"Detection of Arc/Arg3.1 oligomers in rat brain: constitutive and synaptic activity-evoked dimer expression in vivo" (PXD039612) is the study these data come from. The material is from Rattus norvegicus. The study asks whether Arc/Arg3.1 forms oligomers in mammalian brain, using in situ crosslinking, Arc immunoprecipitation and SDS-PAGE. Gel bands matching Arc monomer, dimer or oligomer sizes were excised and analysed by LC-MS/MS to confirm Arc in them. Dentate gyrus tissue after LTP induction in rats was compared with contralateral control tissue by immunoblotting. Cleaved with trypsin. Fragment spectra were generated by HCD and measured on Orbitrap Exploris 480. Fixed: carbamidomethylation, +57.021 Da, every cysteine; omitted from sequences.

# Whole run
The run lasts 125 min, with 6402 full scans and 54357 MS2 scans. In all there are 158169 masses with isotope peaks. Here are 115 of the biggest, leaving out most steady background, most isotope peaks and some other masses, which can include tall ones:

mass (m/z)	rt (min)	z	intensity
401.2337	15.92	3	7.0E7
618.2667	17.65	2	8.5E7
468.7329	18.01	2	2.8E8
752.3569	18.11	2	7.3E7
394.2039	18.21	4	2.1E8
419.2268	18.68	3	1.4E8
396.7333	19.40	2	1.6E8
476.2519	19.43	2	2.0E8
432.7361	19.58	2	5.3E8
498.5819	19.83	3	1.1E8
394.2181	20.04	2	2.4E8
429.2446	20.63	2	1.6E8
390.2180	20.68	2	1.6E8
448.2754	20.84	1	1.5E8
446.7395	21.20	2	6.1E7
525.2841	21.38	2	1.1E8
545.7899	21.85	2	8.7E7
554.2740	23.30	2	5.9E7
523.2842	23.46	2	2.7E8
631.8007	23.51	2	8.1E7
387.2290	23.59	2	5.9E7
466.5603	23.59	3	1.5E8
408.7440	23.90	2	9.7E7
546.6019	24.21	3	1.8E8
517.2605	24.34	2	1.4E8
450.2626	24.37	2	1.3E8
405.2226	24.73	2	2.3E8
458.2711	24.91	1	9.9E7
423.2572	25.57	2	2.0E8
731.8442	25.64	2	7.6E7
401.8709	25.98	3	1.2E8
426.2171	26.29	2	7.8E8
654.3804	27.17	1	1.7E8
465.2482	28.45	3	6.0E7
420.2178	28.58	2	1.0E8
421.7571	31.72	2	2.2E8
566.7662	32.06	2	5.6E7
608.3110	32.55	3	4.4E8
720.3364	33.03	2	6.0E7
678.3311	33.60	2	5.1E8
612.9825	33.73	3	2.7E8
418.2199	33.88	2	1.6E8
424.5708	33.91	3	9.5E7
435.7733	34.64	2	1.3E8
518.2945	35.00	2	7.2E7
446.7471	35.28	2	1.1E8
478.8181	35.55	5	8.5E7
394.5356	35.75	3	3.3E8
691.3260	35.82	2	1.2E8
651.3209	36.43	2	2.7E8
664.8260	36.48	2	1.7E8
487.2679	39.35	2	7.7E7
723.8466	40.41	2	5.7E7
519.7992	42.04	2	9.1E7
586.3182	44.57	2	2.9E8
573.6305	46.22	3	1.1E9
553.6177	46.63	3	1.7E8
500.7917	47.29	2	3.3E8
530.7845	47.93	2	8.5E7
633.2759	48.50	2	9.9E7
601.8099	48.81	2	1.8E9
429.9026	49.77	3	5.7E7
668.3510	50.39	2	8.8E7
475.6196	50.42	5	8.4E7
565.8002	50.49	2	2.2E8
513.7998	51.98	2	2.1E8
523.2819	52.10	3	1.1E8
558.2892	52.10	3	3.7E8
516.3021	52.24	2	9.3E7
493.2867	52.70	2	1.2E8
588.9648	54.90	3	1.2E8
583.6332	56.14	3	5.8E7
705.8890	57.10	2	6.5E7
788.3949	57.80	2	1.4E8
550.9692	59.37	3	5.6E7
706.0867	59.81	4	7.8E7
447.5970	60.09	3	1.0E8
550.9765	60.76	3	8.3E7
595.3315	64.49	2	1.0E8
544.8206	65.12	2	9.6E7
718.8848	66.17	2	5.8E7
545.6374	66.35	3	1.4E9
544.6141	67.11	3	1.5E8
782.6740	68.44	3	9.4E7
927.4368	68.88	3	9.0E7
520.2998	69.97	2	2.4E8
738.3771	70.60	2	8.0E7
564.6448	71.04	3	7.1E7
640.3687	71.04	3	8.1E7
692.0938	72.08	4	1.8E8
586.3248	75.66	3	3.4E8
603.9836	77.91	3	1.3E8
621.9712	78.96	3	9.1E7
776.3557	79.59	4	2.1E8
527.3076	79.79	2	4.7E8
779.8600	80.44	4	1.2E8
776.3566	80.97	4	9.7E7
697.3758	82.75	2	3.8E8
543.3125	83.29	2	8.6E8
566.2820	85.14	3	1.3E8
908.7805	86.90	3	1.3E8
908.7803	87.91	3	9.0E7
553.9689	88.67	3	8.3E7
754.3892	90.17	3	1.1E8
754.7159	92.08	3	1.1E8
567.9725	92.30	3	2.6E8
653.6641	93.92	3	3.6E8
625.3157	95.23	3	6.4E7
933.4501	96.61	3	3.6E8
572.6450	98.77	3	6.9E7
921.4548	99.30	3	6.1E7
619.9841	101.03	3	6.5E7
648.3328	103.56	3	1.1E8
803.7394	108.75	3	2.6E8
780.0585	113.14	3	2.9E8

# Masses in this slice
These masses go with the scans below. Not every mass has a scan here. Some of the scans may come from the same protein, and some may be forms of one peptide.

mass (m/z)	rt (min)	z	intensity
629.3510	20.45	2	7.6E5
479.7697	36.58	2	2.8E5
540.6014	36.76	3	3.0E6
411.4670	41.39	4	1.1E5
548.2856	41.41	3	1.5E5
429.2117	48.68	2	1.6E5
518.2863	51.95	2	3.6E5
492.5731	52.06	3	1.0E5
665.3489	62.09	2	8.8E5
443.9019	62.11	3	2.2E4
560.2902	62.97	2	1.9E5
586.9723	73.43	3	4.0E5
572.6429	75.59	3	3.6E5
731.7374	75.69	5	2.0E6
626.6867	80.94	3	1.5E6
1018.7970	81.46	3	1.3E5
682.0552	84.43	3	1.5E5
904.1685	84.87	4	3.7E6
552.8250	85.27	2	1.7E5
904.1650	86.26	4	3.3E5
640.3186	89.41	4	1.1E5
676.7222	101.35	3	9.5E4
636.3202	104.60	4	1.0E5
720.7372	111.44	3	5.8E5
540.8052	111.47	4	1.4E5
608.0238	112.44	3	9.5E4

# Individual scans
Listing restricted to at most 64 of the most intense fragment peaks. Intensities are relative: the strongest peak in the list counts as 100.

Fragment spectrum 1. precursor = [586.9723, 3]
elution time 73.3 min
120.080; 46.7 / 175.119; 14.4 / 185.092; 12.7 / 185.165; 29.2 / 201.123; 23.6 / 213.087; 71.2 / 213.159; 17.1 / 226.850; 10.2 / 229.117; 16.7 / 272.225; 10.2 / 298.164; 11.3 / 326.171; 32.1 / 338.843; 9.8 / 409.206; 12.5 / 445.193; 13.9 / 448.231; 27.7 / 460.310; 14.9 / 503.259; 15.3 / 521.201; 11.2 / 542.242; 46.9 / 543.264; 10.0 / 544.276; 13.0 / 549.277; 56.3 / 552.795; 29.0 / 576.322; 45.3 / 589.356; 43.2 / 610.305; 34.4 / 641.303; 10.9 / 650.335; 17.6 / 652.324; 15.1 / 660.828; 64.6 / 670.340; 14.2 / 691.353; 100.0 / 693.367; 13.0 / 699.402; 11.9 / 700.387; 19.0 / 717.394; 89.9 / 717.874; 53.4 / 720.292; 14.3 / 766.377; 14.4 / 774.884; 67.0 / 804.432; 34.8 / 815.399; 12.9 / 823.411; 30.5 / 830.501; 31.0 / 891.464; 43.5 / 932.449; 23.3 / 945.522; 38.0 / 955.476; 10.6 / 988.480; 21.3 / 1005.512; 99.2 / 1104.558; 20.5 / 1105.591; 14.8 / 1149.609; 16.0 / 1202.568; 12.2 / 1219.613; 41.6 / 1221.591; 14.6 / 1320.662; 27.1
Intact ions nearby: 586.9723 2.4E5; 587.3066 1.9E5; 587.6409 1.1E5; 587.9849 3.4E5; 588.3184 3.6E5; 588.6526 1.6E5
Interpreted peaks:
| m/z | ion |
|---|---|
| 175.119 | y1 +R |
| 448.231 | y3 +WS |
| 576.322 | y4 +K |
| 691.353 | y5 +D |
| 804.432 | y6 +I |
| 891.464 | y7 +S |
| 1005.512 | y8 +N |
| 503.259 | y8++ |
| 1104.558 | y9 +V |
| 552.795 | y9++ |
| 1219.613 | y10 +D |
| 610.305 | y10++ |
| 1320.662 | y11 +T |
| 660.828 | y11++ |
| 774.884 | y13++ +DL |
| 823.411 | y14++ +P |
| 549.277 | y14+++ |
| 326.171 | b3 +IPD |
| 955.476 | b9 |
| 988.480 | y8-NH3 |
| 544.276 | y9-NH3++ |
| 1202.568 | y10-NH3 |
| 652.324 | y11-NH3++ |
| 766.377 | y13-NH3++ |
| 185.092 | int(PD-CO) |
| 201.123 | int(SI) |
| 213.087 | int(PD) |
| 229.117 | int(DL) |
| 445.193 | int(DLTD) |
| 542.242 | int(PDLTD) |
Call: IPDLTDVNSIDKWSR
P(correct): 99%

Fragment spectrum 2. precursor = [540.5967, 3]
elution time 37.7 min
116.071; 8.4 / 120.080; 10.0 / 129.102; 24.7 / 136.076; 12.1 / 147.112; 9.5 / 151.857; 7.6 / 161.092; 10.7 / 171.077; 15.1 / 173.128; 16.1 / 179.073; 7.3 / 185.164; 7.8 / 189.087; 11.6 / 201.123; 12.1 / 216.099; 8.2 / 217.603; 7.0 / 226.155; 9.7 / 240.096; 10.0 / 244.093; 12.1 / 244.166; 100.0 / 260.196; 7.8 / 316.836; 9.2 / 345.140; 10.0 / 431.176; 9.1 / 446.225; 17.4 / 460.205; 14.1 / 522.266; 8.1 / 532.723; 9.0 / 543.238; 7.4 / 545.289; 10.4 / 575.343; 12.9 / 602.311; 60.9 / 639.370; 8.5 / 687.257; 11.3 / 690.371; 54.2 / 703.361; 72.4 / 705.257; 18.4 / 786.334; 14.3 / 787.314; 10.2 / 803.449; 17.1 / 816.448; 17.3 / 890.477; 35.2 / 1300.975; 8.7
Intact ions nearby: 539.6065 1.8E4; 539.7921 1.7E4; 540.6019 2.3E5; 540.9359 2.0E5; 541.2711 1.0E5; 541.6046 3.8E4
Interpreted peaks:
| m/z | ion |
|---|---|
| 147.112 | y1 +K |
| 244.166 | y2 +P |
| 446.225 | y4 +SD |
| 545.289 | y5 +V |
| 602.311 | y6 +G |
| 703.361 | y7 +T |
| 816.448 | y8 +L |
| 244.093 | b2 +NE |
| 345.140 | b3 +T |
| 705.257 | b7 |
| 129.102 | y1-H2O |
| 226.155 | y2-H2O |
| 687.257 | b7-H2O |
| 786.334 | b8-H2O |
| 787.314 | b8-NH3 |
| 216.099 | a2 |
| 161.092 | int(TS-CO) |
| 171.077 | int(TS-H2O) |
| 189.087 | int(TS) |
Call: NETSGSEVLTGVSDPK
P(correct): 99%

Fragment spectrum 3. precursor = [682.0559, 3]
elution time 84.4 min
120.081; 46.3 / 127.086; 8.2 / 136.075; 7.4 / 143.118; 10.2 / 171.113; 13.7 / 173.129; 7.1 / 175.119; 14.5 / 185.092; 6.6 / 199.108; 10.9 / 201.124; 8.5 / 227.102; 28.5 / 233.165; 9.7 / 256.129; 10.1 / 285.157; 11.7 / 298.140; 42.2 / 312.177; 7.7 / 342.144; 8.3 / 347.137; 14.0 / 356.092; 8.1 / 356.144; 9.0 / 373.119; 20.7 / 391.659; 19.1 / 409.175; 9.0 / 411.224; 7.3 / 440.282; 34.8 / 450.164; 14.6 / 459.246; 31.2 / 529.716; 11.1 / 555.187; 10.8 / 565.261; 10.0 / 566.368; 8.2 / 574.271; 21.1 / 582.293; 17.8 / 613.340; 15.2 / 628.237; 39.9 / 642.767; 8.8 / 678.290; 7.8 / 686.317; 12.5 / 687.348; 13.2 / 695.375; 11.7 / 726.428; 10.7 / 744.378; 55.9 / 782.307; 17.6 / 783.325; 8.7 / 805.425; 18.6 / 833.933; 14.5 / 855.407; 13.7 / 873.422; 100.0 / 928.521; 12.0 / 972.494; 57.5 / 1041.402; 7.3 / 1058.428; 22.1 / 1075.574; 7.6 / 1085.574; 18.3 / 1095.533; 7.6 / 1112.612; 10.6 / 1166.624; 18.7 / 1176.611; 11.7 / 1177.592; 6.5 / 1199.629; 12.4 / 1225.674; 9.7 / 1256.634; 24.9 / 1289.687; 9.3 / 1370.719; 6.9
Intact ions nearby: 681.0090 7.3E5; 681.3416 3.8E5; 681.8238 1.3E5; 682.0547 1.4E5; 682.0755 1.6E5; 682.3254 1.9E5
Interpreted peaks:
| m/z | ion |
|---|---|
| 175.119 | y1 +R |
| 613.340 | y5 |
| 726.428 | y6 +I |
| 928.521 | y8 +TT |
| 1075.574 | y9 +M[+15.9949] |
| 1176.611 | y10 +T |
| 1289.687 | y11 +L |
| 171.113 | b2 +VA |
| 1112.612 | y10-CH4SO |
| 143.118 | a2 |
Call: VALGITTVLTM[+15.9949]TTISTHLR
P(correct): 90%

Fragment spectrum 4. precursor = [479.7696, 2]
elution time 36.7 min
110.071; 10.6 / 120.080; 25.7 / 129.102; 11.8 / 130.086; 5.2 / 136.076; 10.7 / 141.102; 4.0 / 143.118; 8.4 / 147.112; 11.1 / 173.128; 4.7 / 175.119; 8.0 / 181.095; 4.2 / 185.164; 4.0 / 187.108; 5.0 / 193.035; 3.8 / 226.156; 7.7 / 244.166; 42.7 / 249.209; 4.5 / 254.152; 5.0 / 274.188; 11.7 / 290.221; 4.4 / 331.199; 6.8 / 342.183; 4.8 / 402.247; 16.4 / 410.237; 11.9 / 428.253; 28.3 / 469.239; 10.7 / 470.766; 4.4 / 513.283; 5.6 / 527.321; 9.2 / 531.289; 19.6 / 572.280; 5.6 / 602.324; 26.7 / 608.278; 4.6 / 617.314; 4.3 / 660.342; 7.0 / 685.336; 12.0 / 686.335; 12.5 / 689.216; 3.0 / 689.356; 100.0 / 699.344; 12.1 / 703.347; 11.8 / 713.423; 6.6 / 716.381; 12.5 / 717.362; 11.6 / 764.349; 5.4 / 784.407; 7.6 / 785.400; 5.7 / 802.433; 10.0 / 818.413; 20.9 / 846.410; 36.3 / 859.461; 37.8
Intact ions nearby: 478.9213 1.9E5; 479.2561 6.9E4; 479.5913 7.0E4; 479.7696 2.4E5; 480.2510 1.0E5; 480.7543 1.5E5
Interpreted peaks:
| m/z | ion |
|---|---|
| 175.119 | y1 +R |
| 402.247 | y4 +GLG |
| 531.289 | y5 +E |
| 602.324 | y6 +A |
| 689.356 | y7 +S |
| 802.433 | y8 +I |
| 859.461 | y9 +G |
| 428.253 | b5 |
| 784.407 | b9 |
| 513.283 | y5-H2O |
| 785.400 | y8-NH3 |
| 410.237 | b5-H2O |
| 129.102 | a2 |
| 470.766 | parent-H2O++ |
Call: VGISAEGLGR
P(correct): 99%

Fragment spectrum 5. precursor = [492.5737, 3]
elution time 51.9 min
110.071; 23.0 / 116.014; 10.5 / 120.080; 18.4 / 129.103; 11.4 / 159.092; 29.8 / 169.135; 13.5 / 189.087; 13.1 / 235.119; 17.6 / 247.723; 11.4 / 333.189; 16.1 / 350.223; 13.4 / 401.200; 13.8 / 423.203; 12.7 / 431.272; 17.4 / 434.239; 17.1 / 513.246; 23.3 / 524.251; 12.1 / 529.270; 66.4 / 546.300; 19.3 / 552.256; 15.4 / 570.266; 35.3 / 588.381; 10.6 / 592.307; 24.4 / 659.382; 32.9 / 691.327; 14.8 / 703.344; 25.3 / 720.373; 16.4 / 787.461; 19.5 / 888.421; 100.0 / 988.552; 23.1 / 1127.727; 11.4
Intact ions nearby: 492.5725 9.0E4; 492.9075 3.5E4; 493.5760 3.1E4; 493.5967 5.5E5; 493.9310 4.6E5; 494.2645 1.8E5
Interpreted peaks:
| m/z | ion |
|---|---|
| 333.189 | y2 +WK |
| 434.239 | y3 +T |
| 592.307 | y5 +SA |
| 720.373 | y6 +Q |
| 235.119 | b2 +HP |
| 423.203 | b4 +ST |
| 570.266 | b5 +F |
| 129.103 | y1-H2O |
| 703.344 | y6-NH3 |
| 888.421 | y7-H2O |
| 552.256 | b5-H2O |
| 189.087 | int(ST) |
| 110.071 | H immonium |
| 120.080 | F immonium |
| 159.092 | W immonium |
Call: HPSTFWQSATWK
P(correct): 99%

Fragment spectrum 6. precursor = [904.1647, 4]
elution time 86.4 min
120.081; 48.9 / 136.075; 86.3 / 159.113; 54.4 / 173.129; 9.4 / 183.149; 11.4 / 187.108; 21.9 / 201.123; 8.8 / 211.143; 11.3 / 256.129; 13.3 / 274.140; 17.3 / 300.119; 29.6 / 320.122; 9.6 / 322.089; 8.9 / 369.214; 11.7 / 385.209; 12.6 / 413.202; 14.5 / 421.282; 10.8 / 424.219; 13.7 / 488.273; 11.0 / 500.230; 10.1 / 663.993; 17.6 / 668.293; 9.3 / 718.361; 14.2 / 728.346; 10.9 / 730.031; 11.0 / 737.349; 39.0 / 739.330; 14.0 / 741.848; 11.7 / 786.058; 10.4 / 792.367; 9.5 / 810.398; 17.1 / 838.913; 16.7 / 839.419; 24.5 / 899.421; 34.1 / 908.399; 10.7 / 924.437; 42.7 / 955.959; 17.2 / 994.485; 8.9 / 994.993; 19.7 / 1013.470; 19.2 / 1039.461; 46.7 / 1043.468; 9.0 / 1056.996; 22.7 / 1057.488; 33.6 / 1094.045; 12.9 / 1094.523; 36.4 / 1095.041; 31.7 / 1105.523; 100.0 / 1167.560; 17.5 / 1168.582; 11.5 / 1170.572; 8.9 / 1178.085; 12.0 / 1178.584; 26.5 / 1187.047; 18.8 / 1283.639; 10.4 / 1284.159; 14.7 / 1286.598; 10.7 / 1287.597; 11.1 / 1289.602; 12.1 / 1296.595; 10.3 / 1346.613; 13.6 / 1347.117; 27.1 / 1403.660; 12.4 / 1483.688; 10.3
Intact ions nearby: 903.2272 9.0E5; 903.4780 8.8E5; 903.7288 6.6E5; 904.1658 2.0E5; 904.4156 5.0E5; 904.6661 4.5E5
Interpreted peaks:
| m/z | ion |
|---|---|
| 424.219 | y3 +NYK |
| 668.293 | y5 +ED |
| 739.330 | y6 +A |
| 924.437 | y8 +GK |
| 1296.595 | y22++ |
| 1483.688 | y25++ +M[+15.9949]IN |
| 187.108 | b2 +SV |
| 274.140 | b3 +S |
| 488.273 | b5 +LT |
| 1287.597 | y22-H2O++ |
| 256.129 | b3-H2O |
| 369.214 | b4-H2O |
| 159.113 | a2 |
| 300.119 | int(PSD) |
| 413.202 | int(PSDI) |
| 120.081 | F immonium |
| 136.075 | Y immonium |
Call: SVSLTCM[+15.9949]INGFYPSDISVEW[+15.9949]EKNGKAEDNYK
P(correct): 35%
Could also be: anything else [65%]

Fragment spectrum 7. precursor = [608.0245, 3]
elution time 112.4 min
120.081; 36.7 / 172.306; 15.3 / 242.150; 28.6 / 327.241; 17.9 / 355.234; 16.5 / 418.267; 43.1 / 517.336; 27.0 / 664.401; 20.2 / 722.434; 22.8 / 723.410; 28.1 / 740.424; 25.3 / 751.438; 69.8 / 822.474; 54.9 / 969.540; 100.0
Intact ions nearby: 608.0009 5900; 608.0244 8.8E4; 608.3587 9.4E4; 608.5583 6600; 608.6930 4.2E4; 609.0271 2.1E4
Interpreted peaks:
| m/z | ion |
|---|---|
| 418.267 | y4 |
| 517.336 | y5 +V |
| 664.401 | y6 +F |
| 751.438 | y7 +S |
| 822.474 | y8 +A |
| 969.540 | y9 +F |
| 242.150 | b3 +LGA |
| 355.234 | b4 +I |
| 740.424 | b8 |
| 723.410 | b8-NH3 |
| 327.241 | a4 |
| 120.081 | F immonium |
Call: LGAILGNTIFASFVGITK
P(correct): 90%

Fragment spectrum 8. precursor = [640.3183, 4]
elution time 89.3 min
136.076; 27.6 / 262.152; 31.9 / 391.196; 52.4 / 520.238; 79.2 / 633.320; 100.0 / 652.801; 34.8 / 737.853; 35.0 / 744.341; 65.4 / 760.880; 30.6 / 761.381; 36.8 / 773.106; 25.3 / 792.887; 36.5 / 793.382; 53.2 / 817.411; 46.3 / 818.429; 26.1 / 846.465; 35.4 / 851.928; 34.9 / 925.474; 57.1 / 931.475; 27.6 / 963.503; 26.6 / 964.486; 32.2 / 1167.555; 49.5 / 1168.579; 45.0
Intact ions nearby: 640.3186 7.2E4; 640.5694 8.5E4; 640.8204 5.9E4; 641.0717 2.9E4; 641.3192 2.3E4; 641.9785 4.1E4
Interpreted peaks:
| m/z | ion |
|---|---|
| 262.152 | y2 +SR |
| 391.196 | y3 +E |
| 520.238 | y4 +E |
| 633.320 | y5 +L |
| 1167.555 | y9 |
| 652.801 | y10++ +H |
| 737.853 | y12++ +GI |
| 744.341 | b6 |
| 760.880 | b13++ |
| 817.411 | b14++ +L |
| 792.887 | y13-H2O++ |
| 793.382 | y13-NH3++ |
| 136.076 | Y immonium |
| 761.381 | b13++ iso1 |
Call: DKPQQM[+15.9949]IVQGIHELYELEESR
P(correct): 99%

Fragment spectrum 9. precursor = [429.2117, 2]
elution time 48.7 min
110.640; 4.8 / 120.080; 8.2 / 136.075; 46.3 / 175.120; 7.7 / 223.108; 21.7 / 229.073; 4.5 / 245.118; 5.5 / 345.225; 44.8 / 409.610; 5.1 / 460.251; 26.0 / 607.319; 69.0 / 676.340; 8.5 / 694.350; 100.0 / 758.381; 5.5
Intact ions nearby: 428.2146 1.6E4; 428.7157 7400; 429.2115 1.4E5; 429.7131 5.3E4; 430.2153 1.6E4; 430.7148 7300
Interpreted peaks:
| m/z | ion |
|---|---|
| 175.120 | y1 +R |
| 345.225 | y3 +LG |
| 460.251 | y4 +D |
| 607.319 | y5 +F |
| 694.350 | y6 +S |
| 676.340 | y6-H2O |
| 223.108 | a2 |
| 120.080 | F immonium |
| 136.075 | Y immonium |
Call: YSFDLGR
P(correct): 99%

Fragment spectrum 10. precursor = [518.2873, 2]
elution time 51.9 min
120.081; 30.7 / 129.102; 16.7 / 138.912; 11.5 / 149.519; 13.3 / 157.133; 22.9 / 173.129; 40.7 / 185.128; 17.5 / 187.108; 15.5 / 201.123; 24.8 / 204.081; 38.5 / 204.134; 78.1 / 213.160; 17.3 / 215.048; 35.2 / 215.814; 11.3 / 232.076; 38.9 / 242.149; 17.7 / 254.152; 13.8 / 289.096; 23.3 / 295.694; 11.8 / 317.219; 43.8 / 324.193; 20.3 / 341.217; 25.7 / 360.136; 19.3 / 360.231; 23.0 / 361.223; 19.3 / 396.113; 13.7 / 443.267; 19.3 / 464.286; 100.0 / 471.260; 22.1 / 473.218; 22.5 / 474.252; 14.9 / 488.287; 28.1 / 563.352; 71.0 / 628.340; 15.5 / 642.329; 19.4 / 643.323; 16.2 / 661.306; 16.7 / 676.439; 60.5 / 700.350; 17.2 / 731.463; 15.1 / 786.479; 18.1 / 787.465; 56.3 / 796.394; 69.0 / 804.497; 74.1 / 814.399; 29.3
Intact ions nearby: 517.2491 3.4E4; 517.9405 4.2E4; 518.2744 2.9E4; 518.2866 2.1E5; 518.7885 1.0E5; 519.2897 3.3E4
Interpreted peaks:
| m/z | ion |
|---|---|
| 204.134 | y2 +GK |
| 317.219 | y3 +I |
| 464.286 | y4 +F |
| 563.352 | y5 +V |
| 676.439 | y6 +L |
| 804.497 | y7 +Q |
| 232.076 | b2 +AC |
| 360.136 | b3 +Q |
| 473.218 | b4 +L |
| 129.102 | y1-H2O |
| 187.108 | y2-NH3 |
| 787.465 | y7-NH3 |
| 474.252 | y8-NH3++ |
| 204.081 | a2 |
| 213.160 | int(LV) |
| 242.149 | int(QL) |
| 289.096 | int(CQ) |
| 341.217 | int(QLV) |
| 360.231 | int(LVF) |
| 488.287 | int(QLVF) |
| 120.081 | F immonium |
Call: ACQLVFIGK
P(correct): 99%

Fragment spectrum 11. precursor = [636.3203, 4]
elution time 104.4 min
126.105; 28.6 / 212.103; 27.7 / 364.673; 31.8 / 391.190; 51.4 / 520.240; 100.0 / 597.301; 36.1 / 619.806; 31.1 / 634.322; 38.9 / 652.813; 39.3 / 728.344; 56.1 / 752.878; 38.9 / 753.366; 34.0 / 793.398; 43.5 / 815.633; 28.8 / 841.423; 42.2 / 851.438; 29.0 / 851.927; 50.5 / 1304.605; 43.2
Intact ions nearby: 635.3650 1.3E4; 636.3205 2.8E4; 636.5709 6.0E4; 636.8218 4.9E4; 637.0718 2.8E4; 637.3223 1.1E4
Relative to scan 8, the neutral mass is about 15.99 Da lighter. Shared peaks include scan 8's y3, y4 and y10++. Moved by the same mass, divided by the ion's charge: that scan's b6 to 728.344, b13++ to 752.878.
Interpreted peaks:
| m/z | ion |
|---|---|
| 391.190 | y3 +ESR |
| 520.240 | y4 +E |
| 1304.605 | y10 |
| 652.813 | y10++ |
| 851.438 | y14++ |
| 597.301 | b5 |
| 728.344 | b6 +M |
| 364.673 | b6++ |
| 841.423 | b7 +I |
| 752.878 | b13++ |
Call: DKPQQMIVQGIHELYELEESR
P(correct): 90%

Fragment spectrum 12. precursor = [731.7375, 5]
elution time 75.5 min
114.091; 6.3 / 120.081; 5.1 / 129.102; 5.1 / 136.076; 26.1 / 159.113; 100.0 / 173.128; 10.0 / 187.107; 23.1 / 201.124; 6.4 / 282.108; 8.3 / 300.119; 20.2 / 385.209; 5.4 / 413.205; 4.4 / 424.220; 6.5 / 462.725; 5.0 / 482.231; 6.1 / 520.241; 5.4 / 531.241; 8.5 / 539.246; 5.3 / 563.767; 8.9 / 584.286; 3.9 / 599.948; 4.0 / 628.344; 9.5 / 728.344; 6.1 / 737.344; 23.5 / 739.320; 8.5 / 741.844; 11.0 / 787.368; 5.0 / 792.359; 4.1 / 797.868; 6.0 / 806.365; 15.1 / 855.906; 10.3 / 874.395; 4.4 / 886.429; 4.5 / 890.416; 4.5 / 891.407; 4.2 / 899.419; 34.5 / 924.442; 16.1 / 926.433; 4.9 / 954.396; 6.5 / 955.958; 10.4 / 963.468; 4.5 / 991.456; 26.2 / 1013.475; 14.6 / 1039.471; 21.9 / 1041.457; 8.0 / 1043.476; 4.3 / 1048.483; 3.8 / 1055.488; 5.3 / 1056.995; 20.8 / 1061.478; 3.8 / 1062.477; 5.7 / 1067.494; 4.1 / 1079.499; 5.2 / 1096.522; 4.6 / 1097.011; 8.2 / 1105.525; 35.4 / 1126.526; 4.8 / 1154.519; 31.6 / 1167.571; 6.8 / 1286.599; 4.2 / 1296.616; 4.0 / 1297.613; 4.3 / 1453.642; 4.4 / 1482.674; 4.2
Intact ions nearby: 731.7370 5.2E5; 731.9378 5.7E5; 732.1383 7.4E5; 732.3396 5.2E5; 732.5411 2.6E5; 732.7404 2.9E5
Interpreted peaks: -
Call: no peptide assigned

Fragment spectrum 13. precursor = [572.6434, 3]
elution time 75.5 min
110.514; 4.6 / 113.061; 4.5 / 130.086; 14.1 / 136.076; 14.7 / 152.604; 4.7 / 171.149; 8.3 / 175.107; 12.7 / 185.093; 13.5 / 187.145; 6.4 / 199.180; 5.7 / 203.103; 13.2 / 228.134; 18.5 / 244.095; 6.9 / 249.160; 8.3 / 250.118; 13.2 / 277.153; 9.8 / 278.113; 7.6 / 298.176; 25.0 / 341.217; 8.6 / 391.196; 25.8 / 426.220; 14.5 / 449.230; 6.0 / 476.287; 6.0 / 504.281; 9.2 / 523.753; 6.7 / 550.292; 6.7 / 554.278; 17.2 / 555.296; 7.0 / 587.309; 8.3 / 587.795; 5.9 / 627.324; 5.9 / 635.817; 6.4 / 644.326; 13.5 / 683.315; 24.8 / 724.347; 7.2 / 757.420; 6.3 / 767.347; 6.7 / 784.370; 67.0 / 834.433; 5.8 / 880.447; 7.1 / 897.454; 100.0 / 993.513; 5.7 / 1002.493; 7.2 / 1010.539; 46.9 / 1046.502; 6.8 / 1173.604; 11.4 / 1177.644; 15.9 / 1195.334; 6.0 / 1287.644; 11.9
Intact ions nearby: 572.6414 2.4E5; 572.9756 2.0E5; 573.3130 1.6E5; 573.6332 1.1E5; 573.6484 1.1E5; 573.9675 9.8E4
Interpreted peaks:
| m/z | ion |
|---|---|
| 426.220 | y3 +HNR |
| 554.278 | y4 +Q |
| 683.315 | y5 +E |
| 784.370 | y6 +T |
| 897.454 | y7 +L |
| 449.230 | y7++ |
| 1010.539 | y8 +I |
| 1173.604 | y9 +Y |
| 587.309 | y9++ |
| 1287.644 | y10 +N |
| 644.326 | y10++ |
| 203.103 | b2 +TT |
| 767.347 | y6-NH3 |
| 993.513 | y8-NH3 |
| 635.817 | y10-NH3++ |
| 185.093 | b2-H2O |
| 298.176 | b3-H2O |
| 175.107 | a2 |
| 228.134 | int(LN) |
| 249.160 | int(YI-CO) |
| 250.118 | int(NY-CO) |
| 277.153 | int(YI) |
| 278.113 | int(NY) |
| 341.217 | int(LLN) |
| 391.196 | int(LNY) |
| 504.281 | int(LLNY) |
| 136.076 | Y immonium |
Call: TTLLNYILTEQHNR
P(correct): 99%

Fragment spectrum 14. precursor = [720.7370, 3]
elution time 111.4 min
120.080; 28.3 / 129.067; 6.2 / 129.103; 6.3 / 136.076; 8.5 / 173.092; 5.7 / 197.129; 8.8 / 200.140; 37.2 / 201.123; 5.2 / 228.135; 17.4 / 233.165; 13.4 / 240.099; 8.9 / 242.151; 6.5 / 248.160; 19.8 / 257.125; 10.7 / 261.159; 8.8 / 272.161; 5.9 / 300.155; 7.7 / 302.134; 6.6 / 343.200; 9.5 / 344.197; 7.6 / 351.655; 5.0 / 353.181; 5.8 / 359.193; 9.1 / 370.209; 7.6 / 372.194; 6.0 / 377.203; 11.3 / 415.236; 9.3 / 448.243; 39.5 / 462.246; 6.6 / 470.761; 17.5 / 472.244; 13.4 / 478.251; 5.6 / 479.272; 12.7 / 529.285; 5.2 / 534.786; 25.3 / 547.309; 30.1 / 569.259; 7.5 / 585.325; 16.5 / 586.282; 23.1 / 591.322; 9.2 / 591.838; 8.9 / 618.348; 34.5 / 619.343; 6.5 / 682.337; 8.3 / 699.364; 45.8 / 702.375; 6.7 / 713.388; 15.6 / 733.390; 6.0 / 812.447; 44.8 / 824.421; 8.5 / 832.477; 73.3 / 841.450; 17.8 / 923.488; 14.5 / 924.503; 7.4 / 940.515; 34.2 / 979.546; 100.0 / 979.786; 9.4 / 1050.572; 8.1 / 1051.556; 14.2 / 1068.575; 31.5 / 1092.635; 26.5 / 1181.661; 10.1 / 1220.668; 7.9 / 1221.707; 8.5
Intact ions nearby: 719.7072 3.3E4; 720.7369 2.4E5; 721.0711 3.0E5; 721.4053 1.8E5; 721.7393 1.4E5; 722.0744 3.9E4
Interpreted peaks:
| m/z | ion |
|---|---|
| 248.160 | y2 +TK |
| 377.203 | y3 +E |
| 448.243 | y4 +A |
| 547.309 | y5 +V |
| 618.348 | y6 +A |
| 832.477 | y8 +IT |
| 979.546 | y9 +F |
| 1092.635 | y10 +L |
| 1220.668 | y11 +Q |
| 228.135 | b2 +NL |
| 586.282 | b5 +DKD |
| 699.364 | b6 +I |
| 812.447 | b7 +L |
| 940.515 | b8 +Q |
| 470.761 | b8++ |
| 1068.575 | b9 +Q |
| 534.786 | b9++ |
| 1181.661 | b10 +L |
| 591.322 | b10++ |
| 129.103 | y1-H2O |
| 359.193 | y3-H2O |
| 702.375 | y7-NH3 |
| 569.259 | b5-NH3 |
| 682.337 | b6-NH3 |
| 923.488 | b8-NH3 |
| 462.246 | b8-NH3++ |
| 1050.572 | b9-H2O |
| 1051.556 | b9-NH3 |
| 200.140 | a2 |
| 173.092 | int(TA) |
| 233.165 | int(LF-CO) |
| 242.151 | int(LQ) |
| 257.125 | int(QQ) |
| 261.159 | int(LF) |
| 272.161 | int(TAV) |
| 300.155 | int(VAE) |
| 302.134 | int(AET) |
| 343.200 | int(TAVA) |
| 370.209 | int(LQQ) |
| 472.244 | int(LDKD) |
| 120.080 | F immonium |
Call: NLDKDILQQLFITAVAETK
P(correct): 99%

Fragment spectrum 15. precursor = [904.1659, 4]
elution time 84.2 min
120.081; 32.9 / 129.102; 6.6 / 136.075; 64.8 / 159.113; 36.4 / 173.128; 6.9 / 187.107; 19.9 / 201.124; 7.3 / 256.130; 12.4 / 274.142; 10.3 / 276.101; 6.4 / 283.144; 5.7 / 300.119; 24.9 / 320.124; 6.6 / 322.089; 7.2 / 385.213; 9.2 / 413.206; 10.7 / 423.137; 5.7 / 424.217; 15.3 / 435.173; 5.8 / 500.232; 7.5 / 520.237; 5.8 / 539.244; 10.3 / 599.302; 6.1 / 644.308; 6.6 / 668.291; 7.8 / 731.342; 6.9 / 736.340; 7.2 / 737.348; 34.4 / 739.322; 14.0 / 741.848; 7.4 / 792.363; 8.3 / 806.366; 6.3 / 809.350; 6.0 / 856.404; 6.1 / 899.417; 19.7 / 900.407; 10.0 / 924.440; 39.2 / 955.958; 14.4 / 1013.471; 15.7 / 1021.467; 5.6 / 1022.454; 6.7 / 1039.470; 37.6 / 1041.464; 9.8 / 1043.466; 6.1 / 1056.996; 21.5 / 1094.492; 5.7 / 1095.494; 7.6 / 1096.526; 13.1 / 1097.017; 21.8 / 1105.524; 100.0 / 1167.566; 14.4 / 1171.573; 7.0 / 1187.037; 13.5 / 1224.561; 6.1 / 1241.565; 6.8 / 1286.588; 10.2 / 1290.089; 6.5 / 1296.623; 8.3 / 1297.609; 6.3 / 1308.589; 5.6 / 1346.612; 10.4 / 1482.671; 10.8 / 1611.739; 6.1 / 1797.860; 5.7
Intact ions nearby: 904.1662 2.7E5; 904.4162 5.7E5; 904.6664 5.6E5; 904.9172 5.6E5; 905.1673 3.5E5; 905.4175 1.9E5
Interpreted peaks:
| m/z | ion |
|---|---|
| 424.217 | y3 +NYK |
| 539.244 | y4 +D |
| 668.291 | y5 +E |
| 739.322 | y6 +A |
| 924.440 | y8 +GK |
| 187.107 | b2 +SV |
| 274.142 | b3 +S |
| 1095.494 | b10 |
| 129.102 | y1-H2O |
| 1021.467 | y9-NH3 |
| 1096.526 | y19-NH3++ |
| 256.130 | b3-H2O |
| 1224.561 | b11-H2O |
| 159.113 | a2 |
| 300.119 | int(PSD) |
| 500.232 | int(PSDIS) |
| 599.302 | int(PSDISV) |
| 120.081 | F immonium |
| 136.075 | Y immonium |
Call: SVSLTCM[+31.9898]INGFYPSDISVEWEKNGKAEDNYK
P(correct): 20%
Could also be: SVSLTCMINGFYPSDISVEW[+31.9898]EKNGKAEDNYK [15%]; anything else [65%]
The fragments leave the site open.

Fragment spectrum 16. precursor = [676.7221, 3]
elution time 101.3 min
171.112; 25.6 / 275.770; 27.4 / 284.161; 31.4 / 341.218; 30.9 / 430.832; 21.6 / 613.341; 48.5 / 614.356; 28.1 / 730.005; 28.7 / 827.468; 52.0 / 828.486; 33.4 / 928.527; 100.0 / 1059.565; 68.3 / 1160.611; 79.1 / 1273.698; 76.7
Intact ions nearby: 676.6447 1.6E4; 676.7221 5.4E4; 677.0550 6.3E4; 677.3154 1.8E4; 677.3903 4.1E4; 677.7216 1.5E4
Compared with scan 3, this peptide measures about 16.00 Da lighter. Shared peaks include that scan's b2, y5 and y8. Moved by the same mass: that scan's y9 to 1059.565, y10 to 1160.611, y11 to 1273.698.
Interpreted peaks:
| m/z | ion |
|---|---|
| 613.341 | y5 |
| 827.468 | y7 +TI |
| 928.527 | y8 +T |
| 1059.565 | y9 +M |
| 1160.611 | y10 +T |
| 1273.698 | y11 +L |
| 171.112 | b2 +VA |
| 341.218 | b4 +LG |
Call: VALGITTVLTMTTISTHLR
P(correct): 90%

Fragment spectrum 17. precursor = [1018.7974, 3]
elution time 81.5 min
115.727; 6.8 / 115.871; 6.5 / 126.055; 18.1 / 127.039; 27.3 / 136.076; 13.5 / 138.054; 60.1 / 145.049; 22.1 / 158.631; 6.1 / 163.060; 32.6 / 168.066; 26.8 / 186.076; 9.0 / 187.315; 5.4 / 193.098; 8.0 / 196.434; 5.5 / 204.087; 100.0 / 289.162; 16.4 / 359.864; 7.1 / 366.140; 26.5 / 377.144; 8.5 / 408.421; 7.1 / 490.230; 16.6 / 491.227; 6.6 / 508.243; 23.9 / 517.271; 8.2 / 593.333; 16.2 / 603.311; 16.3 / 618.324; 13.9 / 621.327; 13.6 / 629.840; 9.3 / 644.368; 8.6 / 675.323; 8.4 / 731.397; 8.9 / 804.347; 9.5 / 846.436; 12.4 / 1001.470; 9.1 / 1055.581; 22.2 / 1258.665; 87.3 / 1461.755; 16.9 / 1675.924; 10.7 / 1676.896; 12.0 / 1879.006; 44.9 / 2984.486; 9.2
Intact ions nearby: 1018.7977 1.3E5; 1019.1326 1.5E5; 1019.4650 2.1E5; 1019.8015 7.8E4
Interpreted peaks:
| m/z | ion |
|---|---|
| 289.162 | y2 +NR |
| 517.271 | y4 +LD |
| 618.324 | y5 +T |
| 731.397 | y6 +L |
| 1055.581 | y9 +PLN |
| 508.243 | b5 |
| 621.327 | b6 +I |
| 490.230 | b5-H2O |
| 603.311 | b6-H2O |
| 593.333 | a6 |
| 138.054 | oxonium HexNAc fragment |
| 168.066 | oxonium HexNAc-2H2O |
| 186.076 | oxonium HexNAc-H2O |
| 204.087 | oxonium HexNAc |
| 366.140 | oxonium HexHexNAc |
| 1675.924 | Y0 |
| 1879.006 | Y1 |
| 136.076 | Y immonium |
Call: LSYSGIPLN[+1378.4757]LTLDNR
P(correct): 90%

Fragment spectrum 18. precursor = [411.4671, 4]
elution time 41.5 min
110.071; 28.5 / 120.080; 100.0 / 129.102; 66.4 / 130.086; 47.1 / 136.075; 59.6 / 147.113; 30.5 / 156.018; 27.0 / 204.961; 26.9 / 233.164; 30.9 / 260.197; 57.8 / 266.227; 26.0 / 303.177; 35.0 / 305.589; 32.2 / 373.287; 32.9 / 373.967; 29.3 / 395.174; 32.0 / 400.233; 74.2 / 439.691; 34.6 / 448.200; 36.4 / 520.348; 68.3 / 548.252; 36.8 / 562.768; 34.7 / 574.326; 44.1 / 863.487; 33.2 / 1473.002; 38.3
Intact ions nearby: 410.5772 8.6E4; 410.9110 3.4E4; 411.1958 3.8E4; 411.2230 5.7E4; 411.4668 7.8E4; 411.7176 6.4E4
Interpreted peaks:
| m/z | ion |
|---|---|
| 147.113 | y1 +K |
| 260.197 | y2 +I |
| 373.287 | y3 +I |
| 520.348 | y4 +F |
| 395.174 | b3 +HQE |
| 448.200 | b7++ |
| 129.102 | y1-H2O |
| 130.086 | y1-NH3 |
| 439.691 | b7-NH3++ |
| 110.071 | H immonium |
| 120.080 | F immonium |
Call: HQEKEENLDFIIK
P(correct): 99%

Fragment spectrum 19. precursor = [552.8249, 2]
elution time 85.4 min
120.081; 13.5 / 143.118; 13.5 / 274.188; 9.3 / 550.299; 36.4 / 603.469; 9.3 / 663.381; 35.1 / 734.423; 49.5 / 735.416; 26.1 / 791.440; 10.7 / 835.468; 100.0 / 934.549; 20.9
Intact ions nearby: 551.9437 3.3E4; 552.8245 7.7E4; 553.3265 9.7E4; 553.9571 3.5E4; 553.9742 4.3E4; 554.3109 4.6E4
Interpreted peaks:
| m/z | ion |
|---|---|
| 274.188 | y2 +VR |
| 550.299 | y4 +FE |
| 663.381 | y5 +L |
| 734.423 | y6 +A |
| 835.468 | y7 +T |
| 934.549 | y8 +V |
| 143.118 | a2 |
| 120.081 | F immonium |
Call: GLVTALFEVR
P(correct): 99%

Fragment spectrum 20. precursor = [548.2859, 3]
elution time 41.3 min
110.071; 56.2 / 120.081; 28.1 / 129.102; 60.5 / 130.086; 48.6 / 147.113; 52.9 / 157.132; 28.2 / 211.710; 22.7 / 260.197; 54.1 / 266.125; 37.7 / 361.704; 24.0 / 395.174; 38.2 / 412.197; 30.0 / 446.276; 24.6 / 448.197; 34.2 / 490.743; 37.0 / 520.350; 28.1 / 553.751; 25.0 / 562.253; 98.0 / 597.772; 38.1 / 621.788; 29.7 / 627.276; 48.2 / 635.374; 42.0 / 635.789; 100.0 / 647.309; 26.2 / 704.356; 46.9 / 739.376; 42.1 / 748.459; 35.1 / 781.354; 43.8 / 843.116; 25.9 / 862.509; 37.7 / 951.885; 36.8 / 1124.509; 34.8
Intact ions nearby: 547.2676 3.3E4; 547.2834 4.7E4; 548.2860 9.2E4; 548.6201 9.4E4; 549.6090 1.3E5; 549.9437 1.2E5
The same neutral mass as scan 18, at another charge and at about the same time. Shared peaks include scan 18's b3, b7++, y1, y2 and y4.
Interpreted peaks:
| m/z | ion |
|---|---|
| 147.113 | y1 +K |
| 260.197 | y2 +I |
| 520.350 | y4 +FI |
| 635.374 | y5 +D |
| 748.459 | y6 +L |
| 862.509 | y7 +N |
| 266.125 | b2 +HQ |
| 395.174 | b3 +E |
| 781.354 | b6 +KEE |
| 448.197 | b7++ +N |
| 562.253 | b9++ +LD |
| 635.789 | b10++ +F |
| 129.102 | y1-H2O |
| 130.086 | y1-NH3 |
| 553.751 | b9-NH3++ |
| 627.276 | b10-NH3++ |
| 110.071 | H immonium |
| 120.081 | F immonium |
Call: HQEKEENLDFIIK
P(correct): 99%

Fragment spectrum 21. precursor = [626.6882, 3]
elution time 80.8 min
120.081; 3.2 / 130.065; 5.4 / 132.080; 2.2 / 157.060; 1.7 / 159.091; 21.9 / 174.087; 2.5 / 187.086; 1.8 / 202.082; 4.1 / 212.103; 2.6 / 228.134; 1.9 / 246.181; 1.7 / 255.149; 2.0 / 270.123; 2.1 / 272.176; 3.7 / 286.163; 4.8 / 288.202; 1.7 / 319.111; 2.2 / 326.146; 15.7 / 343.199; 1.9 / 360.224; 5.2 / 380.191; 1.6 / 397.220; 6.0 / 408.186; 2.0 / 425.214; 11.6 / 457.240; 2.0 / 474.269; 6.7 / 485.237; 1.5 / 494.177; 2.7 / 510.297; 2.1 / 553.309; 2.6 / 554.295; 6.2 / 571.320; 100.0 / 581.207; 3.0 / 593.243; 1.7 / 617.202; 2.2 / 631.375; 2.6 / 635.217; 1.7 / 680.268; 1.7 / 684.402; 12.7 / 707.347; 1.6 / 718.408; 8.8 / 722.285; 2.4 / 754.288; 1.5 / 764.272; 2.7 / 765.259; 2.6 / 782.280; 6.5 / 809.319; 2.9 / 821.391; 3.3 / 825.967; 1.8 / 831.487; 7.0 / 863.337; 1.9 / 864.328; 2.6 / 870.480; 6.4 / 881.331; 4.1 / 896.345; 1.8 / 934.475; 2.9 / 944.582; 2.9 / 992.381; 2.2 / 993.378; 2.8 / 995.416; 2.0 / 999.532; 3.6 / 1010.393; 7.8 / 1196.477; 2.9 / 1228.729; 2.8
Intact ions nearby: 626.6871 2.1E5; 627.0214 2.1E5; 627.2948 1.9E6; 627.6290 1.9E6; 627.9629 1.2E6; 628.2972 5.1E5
Interpreted peaks:
| m/z | ion |
|---|---|
| 288.202 | y2 +IR |
| 631.375 | y5 +TLE |
| 718.408 | y6 +S |
| 831.487 | y7 +L |
| 944.582 | y8 +L |
| 1228.729 | y11 +GNI |
| 825.967 | y15++ |
| 228.134 | b2 +VQ |
| 707.347 | b7 |
| 821.391 | b8 +N |
| 934.475 | b9 +I |
Call: VQVDAHGNILLSTLEIR
P(correct): 90%

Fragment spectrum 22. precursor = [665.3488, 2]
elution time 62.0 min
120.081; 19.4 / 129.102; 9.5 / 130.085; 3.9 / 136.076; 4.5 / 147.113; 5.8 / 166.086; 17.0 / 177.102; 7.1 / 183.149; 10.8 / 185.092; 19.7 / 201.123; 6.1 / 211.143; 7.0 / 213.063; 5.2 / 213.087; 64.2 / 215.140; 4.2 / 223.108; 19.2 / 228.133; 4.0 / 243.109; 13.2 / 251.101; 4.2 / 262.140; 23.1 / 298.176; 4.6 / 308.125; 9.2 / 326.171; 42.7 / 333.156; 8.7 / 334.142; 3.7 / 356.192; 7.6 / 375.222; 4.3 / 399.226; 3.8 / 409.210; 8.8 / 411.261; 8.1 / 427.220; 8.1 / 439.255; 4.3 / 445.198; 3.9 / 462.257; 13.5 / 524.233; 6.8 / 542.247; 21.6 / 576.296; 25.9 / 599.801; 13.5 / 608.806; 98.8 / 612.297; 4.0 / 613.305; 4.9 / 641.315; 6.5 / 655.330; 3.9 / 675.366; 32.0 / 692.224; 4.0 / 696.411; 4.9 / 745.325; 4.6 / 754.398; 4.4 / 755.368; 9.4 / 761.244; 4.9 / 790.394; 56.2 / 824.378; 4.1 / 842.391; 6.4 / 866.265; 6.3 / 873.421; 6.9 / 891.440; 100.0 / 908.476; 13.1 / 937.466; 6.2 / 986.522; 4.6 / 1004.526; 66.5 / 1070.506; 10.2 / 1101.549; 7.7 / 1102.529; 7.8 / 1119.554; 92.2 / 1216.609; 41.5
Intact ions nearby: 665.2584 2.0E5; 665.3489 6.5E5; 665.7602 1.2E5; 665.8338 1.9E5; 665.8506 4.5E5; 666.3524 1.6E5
Against scan 1, the neutral mass is about 429.21 Da lighter. Shared peaks include that scan's b3. Shifted by that mass: scan 1's y4 to 147.113 (y1 here), y5 to 262.140 (y2 here), y6 to 375.222 (y3 here), y7 to 462.257 (y4 here), y8 to 576.296 (y5 here).
Interpreted peaks:
| m/z | ion |
|---|---|
| 147.113 | y1 +K |
| 262.140 | y2 +D |
| 375.222 | y3 +I |
| 462.257 | y4 +S |
| 576.296 | y5 +N |
| 675.366 | y6 +V |
| 790.394 | y7 +D |
| 891.440 | y8 +T |
| 1004.526 | y9 +L |
| 1119.554 | y10 +D |
| 1216.609 | y11 +P |
| 608.806 | y11++ |
| 211.143 | b2 +IP |
| 326.171 | b3 +D |
| 439.255 | b4 +L |
| 655.330 | b6 +TD |
| 754.398 | b7 +V |
| 129.102 | y1-H2O |
| 130.085 | y1-NH3 |
| 986.522 | y9-H2O |
| 1101.549 | y10-H2O |
| 1102.529 | y10-NH3 |
| 599.801 | y11-H2O++ |
| 937.466 | b9-H2O |
| 183.149 | a2 |
| 298.176 | a3 |
| 411.261 | a4 |
| 185.092 | int(PD-CO) |
| 201.123 | int(SI) |
| 213.087 | int(PD) |
| 215.140 | int(LT) |
| 427.220 | int(PDLT) |
| 542.247 | int(PDLTD) |
| 641.315 | int(PDLTDV) |
Call: IPDLTDVNSIDK
P(correct): 99%

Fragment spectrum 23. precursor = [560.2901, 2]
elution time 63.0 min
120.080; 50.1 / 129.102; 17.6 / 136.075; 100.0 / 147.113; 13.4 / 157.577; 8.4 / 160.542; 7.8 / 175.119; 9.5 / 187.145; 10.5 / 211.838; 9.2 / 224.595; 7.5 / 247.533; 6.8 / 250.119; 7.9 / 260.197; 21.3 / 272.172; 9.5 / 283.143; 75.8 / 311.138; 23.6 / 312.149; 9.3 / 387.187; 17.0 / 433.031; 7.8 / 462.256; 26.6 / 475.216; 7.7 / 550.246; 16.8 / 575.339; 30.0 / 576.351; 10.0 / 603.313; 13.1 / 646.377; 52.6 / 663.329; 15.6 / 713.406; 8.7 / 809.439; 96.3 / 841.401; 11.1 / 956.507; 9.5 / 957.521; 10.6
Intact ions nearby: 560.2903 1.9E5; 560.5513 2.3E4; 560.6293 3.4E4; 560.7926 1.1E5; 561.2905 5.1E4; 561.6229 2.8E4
Interpreted peaks:
| m/z | ion |
|---|---|
| 147.113 | y1 +K |
| 260.197 | y2 +I |
| 462.256 | y4 +SD |
| 575.339 | y5 +I |
| 646.377 | y6 +A |
| 809.439 | y7 +Y |
| 956.507 | y8 +F |
| 311.138 | b2 +YF |
| 129.102 | y1-H2O |
| 283.143 | a2 |
| 387.187 | int(AISD) |
| 120.080 | F immonium |
| 136.075 | Y immonium |
Call: YFYAISDIK
P(correct): 99%

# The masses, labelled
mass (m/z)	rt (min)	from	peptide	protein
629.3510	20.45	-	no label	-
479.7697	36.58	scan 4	VGISAEGLGR	Syt6
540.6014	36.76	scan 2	NETSGSEVLTGVSDPK	Gabrb1
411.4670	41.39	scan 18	HQEKEENLDFIIK	Zng1
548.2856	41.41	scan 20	HQEKEENLDFIIK	Zng1
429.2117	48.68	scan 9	YSFDLGR	Olfm3
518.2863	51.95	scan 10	ACQLVFIGK	Zng1
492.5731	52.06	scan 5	HPSTFWQSATWK	Ntng1
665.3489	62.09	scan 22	IPDLTDVNSIDK	Gabrb1
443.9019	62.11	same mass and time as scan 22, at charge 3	IPDLTDVNSIDK	Gabrb1
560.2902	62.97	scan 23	YFYAISDIK	Ntng1
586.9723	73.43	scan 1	IPDLTDVNSIDKWSR	Gabrb1
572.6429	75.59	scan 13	TTLLNYILTEQHNR	Zng1
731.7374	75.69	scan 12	no label	-
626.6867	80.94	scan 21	VQVDAHGNILLSTLEIR	Gabrb1
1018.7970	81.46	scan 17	LSYSGIPLN[+1378.4757]LTLDNR	Gabrb1
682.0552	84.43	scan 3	VALGITTVLTM[+15.9949]TTISTHLR	Gabrb1
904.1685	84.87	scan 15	SVSLTCM[+31.9898]INGFYPSDISVEWEKNGKAEDNYK (only a guess)	-
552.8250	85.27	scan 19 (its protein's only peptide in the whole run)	GLVTALFEVR	KIAA1549 homolog (D3Z9D0) (rests on one peptide)
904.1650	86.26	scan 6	SVSLTCM[+15.9949]INGFYPSDISVEW[+15.9949]EKNGKAEDNYK (only a guess)	-
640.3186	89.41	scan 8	DKPQQM[+15.9949]IVQGIHELYELEESR	Zng1
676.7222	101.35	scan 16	VALGITTVLTMTTISTHLR	Gabrb1
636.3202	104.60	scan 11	DKPQQMIVQGIHELYELEESR	Zng1
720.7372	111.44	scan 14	NLDKDILQQLFITAVAETK	Zng1
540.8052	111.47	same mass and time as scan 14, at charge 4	NLDKDILQQLFITAVAETK	Zng1
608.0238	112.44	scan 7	LGAILGNTIFASFVGITK	Sv2b

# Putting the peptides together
- Scans 1, 2, 3, 16, 17, 21 and 22: 6 peptides of Gamma-aminobutyric acid receptor subunit beta-1 (Gabrb1, P15431). These scans cover residues 97-111, 276-294, 359-391 and 440-454 of its 474 residues.
- Scans 5 and 23: 2 peptides of Netrin-G1 (Ntng1, A6HV45). These scans cover residues 113-124 and 284-292 of its 539 residues.
- Scans 8, 10, 11, 13, 14, 18 and 20: 5 peptides of Zinc-regulated GTPase metalloprotein activator 1 (Zng1, Q99MB4). These scans cover residues 28-40, 55-68, 322-342 and 352-379 of its 394 residues.